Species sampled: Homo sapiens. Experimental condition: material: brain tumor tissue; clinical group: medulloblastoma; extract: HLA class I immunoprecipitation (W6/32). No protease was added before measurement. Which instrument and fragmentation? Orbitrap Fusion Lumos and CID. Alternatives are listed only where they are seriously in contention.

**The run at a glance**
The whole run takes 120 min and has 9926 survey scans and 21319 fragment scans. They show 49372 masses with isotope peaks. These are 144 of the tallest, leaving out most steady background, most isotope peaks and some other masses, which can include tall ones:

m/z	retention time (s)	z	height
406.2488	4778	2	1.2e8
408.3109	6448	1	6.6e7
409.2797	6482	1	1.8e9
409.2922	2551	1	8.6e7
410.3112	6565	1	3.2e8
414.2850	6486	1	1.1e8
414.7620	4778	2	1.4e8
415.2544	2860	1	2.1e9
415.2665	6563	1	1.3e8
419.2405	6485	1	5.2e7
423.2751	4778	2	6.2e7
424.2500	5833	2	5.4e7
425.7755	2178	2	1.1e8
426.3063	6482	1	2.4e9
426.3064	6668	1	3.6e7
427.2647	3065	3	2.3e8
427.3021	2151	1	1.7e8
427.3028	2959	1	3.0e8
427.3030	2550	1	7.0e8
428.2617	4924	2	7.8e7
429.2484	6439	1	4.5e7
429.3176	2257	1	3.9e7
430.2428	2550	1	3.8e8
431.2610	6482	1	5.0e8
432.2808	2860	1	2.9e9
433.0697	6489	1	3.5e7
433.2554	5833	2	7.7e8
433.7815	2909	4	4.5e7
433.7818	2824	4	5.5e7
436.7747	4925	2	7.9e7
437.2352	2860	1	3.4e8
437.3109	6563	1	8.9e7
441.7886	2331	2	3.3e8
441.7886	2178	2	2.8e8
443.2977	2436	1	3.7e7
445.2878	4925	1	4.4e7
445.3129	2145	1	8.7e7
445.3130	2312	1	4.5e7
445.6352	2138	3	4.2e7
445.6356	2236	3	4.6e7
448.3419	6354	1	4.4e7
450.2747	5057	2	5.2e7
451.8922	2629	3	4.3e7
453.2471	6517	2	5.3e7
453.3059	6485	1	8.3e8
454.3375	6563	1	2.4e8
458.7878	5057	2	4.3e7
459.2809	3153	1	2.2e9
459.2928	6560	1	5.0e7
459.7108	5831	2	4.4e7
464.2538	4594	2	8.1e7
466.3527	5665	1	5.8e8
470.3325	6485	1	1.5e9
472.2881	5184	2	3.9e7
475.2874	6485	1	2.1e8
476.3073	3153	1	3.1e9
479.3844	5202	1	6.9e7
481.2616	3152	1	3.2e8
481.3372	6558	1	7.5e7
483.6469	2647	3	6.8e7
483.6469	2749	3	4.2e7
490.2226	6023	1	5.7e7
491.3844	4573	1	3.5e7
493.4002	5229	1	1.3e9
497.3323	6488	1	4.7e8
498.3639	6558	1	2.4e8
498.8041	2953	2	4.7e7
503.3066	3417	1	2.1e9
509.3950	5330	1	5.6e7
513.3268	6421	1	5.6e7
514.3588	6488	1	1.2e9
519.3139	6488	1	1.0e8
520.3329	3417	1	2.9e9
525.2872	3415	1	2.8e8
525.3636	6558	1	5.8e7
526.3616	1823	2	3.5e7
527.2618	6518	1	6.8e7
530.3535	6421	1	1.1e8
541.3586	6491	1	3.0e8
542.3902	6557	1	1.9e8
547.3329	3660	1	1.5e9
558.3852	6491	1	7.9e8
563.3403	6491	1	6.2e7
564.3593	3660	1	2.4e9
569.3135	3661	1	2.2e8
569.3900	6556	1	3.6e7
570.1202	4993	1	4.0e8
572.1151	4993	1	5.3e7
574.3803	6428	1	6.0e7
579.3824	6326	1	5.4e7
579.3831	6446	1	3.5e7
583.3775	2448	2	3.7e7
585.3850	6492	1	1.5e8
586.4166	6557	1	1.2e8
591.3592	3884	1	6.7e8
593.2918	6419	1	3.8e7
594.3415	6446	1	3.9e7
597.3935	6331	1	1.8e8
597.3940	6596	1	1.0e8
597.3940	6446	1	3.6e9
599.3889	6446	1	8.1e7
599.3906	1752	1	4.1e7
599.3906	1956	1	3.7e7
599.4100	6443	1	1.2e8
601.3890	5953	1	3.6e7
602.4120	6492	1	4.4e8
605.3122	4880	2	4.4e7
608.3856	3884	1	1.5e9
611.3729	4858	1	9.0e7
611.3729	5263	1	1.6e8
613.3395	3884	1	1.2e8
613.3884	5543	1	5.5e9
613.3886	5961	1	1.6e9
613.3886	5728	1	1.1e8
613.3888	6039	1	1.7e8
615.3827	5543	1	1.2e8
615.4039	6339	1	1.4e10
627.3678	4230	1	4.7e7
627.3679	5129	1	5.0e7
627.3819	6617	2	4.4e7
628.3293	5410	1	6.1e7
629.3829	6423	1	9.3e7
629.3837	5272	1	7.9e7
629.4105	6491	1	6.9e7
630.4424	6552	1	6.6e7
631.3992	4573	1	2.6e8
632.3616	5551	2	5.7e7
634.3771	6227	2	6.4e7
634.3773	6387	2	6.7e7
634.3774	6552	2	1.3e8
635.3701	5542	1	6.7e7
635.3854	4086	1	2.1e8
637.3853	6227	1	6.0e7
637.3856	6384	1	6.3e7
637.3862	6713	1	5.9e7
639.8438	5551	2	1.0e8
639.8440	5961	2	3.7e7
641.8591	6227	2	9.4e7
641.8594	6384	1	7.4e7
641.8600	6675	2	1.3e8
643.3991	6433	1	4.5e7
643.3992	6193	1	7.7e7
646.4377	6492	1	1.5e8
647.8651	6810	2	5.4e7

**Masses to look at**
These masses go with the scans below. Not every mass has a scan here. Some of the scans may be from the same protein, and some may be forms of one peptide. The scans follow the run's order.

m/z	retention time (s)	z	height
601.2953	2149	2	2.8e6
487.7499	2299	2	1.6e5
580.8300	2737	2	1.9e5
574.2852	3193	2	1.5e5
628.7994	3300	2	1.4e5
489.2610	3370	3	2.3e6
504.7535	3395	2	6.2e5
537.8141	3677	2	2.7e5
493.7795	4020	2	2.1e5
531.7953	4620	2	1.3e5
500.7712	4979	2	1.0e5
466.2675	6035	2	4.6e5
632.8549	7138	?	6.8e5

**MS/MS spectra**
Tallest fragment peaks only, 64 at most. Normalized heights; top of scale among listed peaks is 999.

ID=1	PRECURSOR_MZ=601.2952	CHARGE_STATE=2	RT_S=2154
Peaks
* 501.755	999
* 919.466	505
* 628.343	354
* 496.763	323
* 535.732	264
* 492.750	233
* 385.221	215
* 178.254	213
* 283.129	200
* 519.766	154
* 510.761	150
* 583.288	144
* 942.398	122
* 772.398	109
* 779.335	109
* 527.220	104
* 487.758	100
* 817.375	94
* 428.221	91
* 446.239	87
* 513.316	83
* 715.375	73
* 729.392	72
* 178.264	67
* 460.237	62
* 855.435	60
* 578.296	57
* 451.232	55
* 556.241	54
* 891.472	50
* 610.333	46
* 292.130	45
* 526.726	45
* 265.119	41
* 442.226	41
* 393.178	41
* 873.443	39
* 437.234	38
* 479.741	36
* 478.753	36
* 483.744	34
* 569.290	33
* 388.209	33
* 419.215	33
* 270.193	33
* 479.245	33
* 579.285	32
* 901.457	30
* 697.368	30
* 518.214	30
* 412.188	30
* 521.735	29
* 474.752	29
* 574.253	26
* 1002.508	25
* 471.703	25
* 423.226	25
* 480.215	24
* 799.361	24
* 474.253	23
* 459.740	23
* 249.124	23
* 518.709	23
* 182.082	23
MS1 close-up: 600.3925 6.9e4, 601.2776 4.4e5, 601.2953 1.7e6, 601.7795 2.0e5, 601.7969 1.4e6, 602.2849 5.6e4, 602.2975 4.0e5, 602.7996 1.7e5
Matched peaks: 182.082: y1; 249.124: int FT; 265.119: y2-H2O; 270.193: b2; 283.129: y2; 292.130: int SGF; 385.221: b3; 393.178: int SGFT; 412.188: y3-H2O; 451.232: b8-H2O++; 460.237: b8++; 501.755: b9-H2O++; 510.761: b9++; 513.316: b4; 556.241: y5-H2O; 574.253: y5; 610.333: b5-H2O; 628.343: b5; 697.368: b6-H2O; 715.375: b6; 772.398: b7; 799.361: y7-H2O; 817.375: y7; 891.472: a8; 901.457: b8-H2O; 919.466: b8; 1002.508: b9-H2O
Top hit: RLDKDSGFTY
Estimated confidence: 99%
Protein: SNF-related serine/threonine-protein kinase (SNRK, Q9NRH2)

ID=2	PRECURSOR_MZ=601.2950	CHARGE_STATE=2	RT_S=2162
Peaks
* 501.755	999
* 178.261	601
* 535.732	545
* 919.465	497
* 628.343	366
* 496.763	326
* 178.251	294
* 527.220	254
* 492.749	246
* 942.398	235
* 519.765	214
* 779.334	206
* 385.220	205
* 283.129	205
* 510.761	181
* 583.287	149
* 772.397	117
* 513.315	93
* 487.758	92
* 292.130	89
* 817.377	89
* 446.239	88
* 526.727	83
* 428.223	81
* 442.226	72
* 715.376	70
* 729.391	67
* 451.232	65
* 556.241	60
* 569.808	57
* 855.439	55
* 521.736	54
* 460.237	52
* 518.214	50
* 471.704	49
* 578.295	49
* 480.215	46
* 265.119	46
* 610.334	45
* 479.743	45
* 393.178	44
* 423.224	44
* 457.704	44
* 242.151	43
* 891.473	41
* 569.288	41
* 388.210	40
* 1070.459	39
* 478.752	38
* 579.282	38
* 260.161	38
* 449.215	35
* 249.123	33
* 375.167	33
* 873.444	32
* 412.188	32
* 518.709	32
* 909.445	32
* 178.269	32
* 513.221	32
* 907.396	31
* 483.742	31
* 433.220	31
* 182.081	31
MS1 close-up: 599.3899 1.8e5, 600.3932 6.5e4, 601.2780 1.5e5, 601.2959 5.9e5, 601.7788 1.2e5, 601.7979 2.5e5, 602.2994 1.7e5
Same precursor as scan 1 and at about the same time. The peaks in common include scan 1's b6, b7, b8, b8++, b9++, y1, y2 and y7.
Matched peaks: 182.081: y1; 265.119: y2-H2O; 283.129: y2; 292.130: int SGF; 385.220: b3; 393.178: int SGFT; 412.188: y3-H2O; 451.232: b8-H2O++; 457.704: y8-H2O++; 460.237: b8++; 501.755: b9-H2O++; 510.761: b9++; 513.315: b4; 556.241: y5-H2O; 610.334: b5-H2O; 628.343: b5; 715.376: b6; 772.397: b7; 817.377: y7; 891.473: a8; 919.465: b8
Top hit: RLDKDSGFTY
Estimated confidence: 99%
Protein: SNF-related serine/threonine-protein kinase (SNRK, Q9NRH2)
Likely also present: YERSNEYQL, 2+, precursor 601.28. Ions: 260.161: y2; 423.224: y3; 449.215: b3; 779.334: b6; 909.445: y7; 942.398: b7; 1070.459: b8

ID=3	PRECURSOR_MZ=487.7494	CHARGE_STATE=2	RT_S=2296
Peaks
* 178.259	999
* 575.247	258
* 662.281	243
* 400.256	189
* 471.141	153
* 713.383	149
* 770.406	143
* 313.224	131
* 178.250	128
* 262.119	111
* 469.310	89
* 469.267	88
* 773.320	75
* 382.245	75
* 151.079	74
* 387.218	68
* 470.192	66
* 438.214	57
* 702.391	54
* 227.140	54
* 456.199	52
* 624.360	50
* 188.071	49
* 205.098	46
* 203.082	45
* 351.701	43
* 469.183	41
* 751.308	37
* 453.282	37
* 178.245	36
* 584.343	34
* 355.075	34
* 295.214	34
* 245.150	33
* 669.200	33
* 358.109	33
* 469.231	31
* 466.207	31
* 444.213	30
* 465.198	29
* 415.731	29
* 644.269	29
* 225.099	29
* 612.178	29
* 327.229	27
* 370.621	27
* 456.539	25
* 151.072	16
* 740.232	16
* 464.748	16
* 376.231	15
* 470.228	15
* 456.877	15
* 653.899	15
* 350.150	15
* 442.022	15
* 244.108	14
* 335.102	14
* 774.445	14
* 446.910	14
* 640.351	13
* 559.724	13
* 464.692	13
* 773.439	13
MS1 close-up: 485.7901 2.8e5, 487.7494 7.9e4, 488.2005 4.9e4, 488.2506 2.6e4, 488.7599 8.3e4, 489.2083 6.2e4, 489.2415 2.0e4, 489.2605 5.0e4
Matched peaks: 205.098: y1; 244.108: y2-H2O; 262.119: y2; 295.214: b3-H2O; 313.224: b3; 382.245: b4-H2O; 400.256: b4; 575.247: y5; 584.343: b6; 644.269: y6-H2O; 662.281: y6; 713.383: b7; 770.406: b8
Top hit: KAISPSEGW
Estimated confidence: 99%
Protein: Transcription factor COE3 (EBF3, Q9H4W6) (or a close relative)

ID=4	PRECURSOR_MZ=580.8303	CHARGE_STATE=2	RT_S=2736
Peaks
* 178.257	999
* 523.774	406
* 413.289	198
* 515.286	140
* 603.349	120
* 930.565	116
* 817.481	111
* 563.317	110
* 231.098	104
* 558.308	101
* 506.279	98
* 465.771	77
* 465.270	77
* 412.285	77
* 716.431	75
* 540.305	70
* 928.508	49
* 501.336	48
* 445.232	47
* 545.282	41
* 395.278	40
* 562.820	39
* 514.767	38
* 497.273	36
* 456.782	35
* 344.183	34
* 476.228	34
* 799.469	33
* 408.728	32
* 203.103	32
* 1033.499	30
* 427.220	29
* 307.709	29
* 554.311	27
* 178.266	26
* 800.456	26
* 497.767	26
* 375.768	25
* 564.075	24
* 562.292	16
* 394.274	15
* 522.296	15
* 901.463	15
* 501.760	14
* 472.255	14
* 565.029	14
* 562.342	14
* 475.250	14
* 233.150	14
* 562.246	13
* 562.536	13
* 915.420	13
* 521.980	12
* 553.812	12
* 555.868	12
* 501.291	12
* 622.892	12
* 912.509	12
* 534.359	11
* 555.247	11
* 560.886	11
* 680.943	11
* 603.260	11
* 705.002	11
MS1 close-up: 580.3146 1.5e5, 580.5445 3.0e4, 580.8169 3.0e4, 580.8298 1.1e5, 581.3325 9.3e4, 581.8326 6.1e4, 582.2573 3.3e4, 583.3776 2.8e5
Matched peaks: 203.103: a2; 231.098: b2; 233.150: y2; 344.183: b3; 427.220: b4-H2O; 445.232: b4; 456.782: y8-H2O++; 472.255: int KNQT; 475.250: y4; 506.279: b9-H2O++; 515.286: b9++; 540.305: b5-H2O; 603.349: y5; 716.431: y6; 799.469: y7-H2O; 800.456: b7; 817.481: y7; 928.508: b8; 930.565: y8
Top hit: TELTLKNQTL
Estimated confidence: 99%
Protein: Uveal autoantigen with coiled-coil domains and ankyrin repeats (UACA, Q9BZF9)

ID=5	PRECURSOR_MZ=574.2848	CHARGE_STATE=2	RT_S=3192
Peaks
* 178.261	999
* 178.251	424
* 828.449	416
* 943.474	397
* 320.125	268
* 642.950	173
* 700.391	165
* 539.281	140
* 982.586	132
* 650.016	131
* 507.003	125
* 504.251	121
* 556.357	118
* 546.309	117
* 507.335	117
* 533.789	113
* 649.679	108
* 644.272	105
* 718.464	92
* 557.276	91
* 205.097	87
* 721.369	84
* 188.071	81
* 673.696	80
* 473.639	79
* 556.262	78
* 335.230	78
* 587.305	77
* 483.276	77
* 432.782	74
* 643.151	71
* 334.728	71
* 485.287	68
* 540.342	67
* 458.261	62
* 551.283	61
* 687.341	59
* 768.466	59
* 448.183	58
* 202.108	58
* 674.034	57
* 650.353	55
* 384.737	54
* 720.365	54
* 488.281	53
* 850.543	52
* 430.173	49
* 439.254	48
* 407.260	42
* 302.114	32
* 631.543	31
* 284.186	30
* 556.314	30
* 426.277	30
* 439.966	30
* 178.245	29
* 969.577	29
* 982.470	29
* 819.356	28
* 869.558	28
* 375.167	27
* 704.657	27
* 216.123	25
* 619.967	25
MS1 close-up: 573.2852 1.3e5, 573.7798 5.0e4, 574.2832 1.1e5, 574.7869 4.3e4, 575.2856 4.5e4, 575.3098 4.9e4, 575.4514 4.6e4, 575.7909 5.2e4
Matched peaks: 205.097: y1; 302.114: y2-H2O; 320.125: y2; 430.173: y3-H2O; 448.183: y3; 458.261: b4; 587.305: b5; 700.391: b6; 819.356: y6; 828.449: b7; 943.474: b8
Top hit: KSIEELQDW
Estimated confidence: 99%
Protein: Dihydropyrimidine dehydrogenase [NADP(+)] (DPYD, Q12882)

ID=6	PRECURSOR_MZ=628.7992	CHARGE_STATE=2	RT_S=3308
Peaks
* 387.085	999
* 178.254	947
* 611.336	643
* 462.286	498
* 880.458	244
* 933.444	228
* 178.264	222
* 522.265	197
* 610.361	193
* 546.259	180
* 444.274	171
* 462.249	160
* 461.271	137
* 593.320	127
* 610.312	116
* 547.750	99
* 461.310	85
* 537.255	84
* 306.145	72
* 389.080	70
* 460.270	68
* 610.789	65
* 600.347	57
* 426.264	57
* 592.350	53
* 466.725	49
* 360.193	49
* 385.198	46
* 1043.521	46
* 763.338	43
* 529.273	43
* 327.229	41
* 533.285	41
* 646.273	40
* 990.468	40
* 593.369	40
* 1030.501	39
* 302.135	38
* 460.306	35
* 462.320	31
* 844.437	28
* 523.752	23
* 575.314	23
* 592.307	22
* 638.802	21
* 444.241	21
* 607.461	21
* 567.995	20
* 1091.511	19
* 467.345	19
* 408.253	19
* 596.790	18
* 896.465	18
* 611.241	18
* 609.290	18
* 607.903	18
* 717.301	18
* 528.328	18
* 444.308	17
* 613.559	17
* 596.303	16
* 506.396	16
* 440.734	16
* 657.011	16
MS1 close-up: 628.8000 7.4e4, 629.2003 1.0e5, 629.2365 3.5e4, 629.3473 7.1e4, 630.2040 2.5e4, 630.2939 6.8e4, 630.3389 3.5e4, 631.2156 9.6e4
Matched peaks: 306.145: y3-H2O; 533.285: b4; 537.255: b10-H2O++; 546.259: b10++; 609.290: y6; 763.338: b6; 933.444: b8; 990.468: b9; 1091.511: b10
Top hit: RTFQDDGLGTF
Estimated confidence: 90%
Protein: Seizure 6-like protein (SEZ6L, Q9BYH1)

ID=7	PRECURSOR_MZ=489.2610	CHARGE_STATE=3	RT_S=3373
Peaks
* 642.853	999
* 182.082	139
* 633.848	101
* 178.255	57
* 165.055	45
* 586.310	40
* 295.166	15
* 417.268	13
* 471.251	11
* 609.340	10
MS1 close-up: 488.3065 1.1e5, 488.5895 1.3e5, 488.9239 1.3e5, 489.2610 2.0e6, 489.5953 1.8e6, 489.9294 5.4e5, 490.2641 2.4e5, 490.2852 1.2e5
Matched peaks: 182.082: y1; 295.166: y2; 586.310: b10++; 609.340: y4; 633.848: b11-H2O++; 642.853: b11++
Top hit: KLLTDDGNKWLY
Estimated confidence: 90%
Protein: 26S proteasome non-ATPase regulatory subunit 2 (PSMD2, Q13200)

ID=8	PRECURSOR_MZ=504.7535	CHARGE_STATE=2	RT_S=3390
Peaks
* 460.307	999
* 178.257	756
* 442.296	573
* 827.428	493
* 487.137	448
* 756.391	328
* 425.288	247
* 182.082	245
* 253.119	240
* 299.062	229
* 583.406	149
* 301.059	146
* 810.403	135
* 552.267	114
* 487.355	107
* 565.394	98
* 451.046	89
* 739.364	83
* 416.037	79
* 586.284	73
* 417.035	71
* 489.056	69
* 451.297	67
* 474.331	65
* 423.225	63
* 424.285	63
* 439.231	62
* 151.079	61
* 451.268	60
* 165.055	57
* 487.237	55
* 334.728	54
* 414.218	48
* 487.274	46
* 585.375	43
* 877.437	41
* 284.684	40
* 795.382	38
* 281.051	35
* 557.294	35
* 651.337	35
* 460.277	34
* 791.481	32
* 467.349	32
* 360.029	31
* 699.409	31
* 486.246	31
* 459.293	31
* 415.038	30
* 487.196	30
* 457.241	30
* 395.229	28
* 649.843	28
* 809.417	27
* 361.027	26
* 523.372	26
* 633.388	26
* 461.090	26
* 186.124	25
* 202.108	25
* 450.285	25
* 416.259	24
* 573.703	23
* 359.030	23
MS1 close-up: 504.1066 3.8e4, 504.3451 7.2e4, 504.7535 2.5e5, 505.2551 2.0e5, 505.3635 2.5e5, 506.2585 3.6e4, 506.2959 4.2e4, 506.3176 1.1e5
Matched peaks: 182.082: y1; 186.124: a2; 253.119: y2; 423.225: y4; 439.231: b5-H2O; 457.241: b5; 552.267: y5; 586.284: b6; 651.337: y6; 739.364: b8-NH3; 756.391: b8; 809.417: b9-H2O; 810.403: b9-NH3; 827.428: b9
Top hit: NVGSVEGLAY
Estimated confidence: 99%
Protein: Prolow-density lipoprotein receptor-related protein 1 (LRP1, Q07954) (or a close relative)

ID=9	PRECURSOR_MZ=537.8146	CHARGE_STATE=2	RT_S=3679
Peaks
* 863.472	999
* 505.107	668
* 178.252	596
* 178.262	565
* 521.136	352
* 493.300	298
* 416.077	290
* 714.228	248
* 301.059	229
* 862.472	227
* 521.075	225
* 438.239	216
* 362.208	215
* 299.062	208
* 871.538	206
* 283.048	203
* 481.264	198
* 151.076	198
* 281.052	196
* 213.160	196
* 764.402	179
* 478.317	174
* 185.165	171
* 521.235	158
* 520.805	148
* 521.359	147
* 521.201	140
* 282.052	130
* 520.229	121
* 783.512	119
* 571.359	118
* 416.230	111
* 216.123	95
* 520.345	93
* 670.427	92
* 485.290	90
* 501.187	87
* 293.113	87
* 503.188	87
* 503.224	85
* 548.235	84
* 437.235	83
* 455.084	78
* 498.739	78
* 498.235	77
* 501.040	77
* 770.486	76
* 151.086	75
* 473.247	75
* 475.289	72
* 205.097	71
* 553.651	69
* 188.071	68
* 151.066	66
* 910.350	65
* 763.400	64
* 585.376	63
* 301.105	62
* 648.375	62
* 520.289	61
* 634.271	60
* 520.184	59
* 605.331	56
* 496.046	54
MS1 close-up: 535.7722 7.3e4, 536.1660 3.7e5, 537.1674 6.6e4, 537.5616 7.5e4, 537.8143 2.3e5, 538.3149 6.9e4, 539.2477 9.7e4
Matched peaks: 185.165: a2; 205.097: y1; 213.160: b2; 648.375: y5; 763.400: y6; 862.472: y7
Top hit: VIVDTKITW
Estimated confidence: 90%
Protein: Prolow-density lipoprotein receptor-related protein 1 (LRP1, Q07954)

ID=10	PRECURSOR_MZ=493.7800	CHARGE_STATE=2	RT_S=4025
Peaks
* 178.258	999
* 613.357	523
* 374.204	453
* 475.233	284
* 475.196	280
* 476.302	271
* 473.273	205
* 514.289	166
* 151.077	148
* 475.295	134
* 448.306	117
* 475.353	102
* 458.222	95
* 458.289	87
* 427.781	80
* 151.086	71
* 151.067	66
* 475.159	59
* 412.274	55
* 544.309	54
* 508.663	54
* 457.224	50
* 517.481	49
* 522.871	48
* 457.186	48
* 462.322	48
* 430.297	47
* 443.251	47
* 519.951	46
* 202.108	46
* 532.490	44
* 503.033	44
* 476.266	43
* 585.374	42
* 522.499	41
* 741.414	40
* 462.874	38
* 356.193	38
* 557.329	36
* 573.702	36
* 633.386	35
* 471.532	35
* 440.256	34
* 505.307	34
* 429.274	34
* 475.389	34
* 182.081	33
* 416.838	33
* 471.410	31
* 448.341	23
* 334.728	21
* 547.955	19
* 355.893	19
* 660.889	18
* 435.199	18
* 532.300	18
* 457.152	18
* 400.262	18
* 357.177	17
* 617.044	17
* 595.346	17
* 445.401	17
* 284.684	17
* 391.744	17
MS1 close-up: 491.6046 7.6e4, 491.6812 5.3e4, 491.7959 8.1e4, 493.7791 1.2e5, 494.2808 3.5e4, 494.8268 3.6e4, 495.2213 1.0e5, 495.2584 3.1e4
Matched peaks: 356.193: y3-H2O; 357.177: y3-NH3; 374.204: y3; 443.251: b4; 473.273: y4; 514.289: b5; 544.309: y5; 595.346: b6-H2O; 613.357: b6; 741.414: b7
Top hit: SEILAVQNL
Estimated confidence: 99%
Protein: Uveal autoantigen with coiled-coil domains and ankyrin repeats (UACA, Q9BZF9)

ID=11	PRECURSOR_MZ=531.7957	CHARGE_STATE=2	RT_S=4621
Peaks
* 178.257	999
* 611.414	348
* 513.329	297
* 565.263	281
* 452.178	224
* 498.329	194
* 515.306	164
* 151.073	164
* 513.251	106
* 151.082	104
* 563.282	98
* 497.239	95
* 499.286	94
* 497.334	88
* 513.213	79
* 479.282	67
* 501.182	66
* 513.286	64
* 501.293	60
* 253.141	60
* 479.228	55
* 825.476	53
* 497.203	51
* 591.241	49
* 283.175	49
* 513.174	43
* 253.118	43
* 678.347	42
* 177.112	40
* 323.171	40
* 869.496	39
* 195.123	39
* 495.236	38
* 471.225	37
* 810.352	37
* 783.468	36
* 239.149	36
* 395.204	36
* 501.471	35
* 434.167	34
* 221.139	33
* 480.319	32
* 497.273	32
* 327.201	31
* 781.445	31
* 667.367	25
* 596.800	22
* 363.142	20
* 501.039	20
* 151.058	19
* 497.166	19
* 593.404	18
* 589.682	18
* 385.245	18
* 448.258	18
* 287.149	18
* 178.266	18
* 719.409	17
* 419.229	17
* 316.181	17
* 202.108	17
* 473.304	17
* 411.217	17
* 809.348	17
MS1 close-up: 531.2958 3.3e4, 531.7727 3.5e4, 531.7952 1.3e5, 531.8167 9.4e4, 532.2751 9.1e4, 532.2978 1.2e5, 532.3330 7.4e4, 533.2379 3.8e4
Matched peaks: 385.245: b4; 434.167: y4-H2O; 452.178: y4; 480.319: b5-H2O; 498.329: b5; 565.263: y5; 593.404: b6-H2O; 611.414: b6; 678.347: y6; 783.468: b8
Top hit: ATVIIIGDNF
Estimated confidence: 90%
Protein: Transcription factor COE3 (EBF3, Q9H4W6) (or a close relative)

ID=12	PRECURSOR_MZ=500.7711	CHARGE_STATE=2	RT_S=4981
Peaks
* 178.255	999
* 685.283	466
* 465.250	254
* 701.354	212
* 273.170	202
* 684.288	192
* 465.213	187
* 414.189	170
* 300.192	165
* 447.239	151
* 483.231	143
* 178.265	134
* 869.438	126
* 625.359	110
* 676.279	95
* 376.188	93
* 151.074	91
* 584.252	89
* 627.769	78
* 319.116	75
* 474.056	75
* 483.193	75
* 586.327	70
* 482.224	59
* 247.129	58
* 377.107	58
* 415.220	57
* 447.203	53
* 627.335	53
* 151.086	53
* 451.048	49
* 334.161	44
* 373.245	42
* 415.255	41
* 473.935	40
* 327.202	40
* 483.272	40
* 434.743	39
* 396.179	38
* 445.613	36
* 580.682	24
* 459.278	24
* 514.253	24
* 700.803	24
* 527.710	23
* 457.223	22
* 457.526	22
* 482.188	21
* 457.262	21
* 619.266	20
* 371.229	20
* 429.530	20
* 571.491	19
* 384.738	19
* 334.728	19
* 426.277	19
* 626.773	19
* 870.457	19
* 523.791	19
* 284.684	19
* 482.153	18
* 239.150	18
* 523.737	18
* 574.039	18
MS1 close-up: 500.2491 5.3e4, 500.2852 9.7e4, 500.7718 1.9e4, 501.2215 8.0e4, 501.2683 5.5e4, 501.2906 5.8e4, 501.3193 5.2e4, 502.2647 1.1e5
Matched peaks: 300.192: y3; 376.188: b3; 415.220: y4; 586.327: b5; 625.359: y6; 701.354: b6; 869.438: b8
Top hit: VEFPLDPAL
Estimated confidence: 99%
Protein: Pre-mRNA-splicing factor ATP-dependent RNA helicase PRP16 (DHX38, Q92620)

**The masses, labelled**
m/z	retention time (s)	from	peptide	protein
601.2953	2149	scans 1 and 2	RLDKDSGFTY	SNRK
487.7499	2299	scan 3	KAISPSEGW	EBF3 (or a close relative)
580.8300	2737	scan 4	TELTLKNQTL	UACA
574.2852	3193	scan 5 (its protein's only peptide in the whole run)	KSIEELQDW	DPYD (rests on one peptide)
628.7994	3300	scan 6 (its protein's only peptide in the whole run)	RTFQDDGLGTF	SEZ6L (rests on one peptide)
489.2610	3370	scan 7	KLLTDDGNKWLY	PSMD2
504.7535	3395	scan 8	NVGSVEGLAY	LRP1 (or a close relative)
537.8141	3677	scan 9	VIVDTKITW	LRP1
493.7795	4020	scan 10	SEILAVQNL	UACA
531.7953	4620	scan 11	ATVIIIGDNF	EBF3 (or a close relative)
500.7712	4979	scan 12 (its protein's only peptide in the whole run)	VEFPLDPAL	DHX38 (rests on one peptide)
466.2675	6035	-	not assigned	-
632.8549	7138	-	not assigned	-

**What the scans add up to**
- Scans 3 and 11: 2 peptides of Transcription factor COE3 (EBF3, Q9H4W6). These scans cover residues 266-274 and 279-288 of its 596 residues. Each could also come from a close relative.
- Scans 4 and 10: 2 peptides of Uveal autoantigen with coiled-coil domains and ankyrin repeats (UACA, Q9BZF9). These scans cover residues 706-715 and 1098-1106 of its 1416 residues.
- Scans 8 and 9: 2 peptides of Prolow-density lipoprotein receptor-related protein 1 (LRP1, Q07954). These scans cover residues 2281-2290 and 3182-3190 of its 4544 residues. 1 of the peptides could also come from a close relative.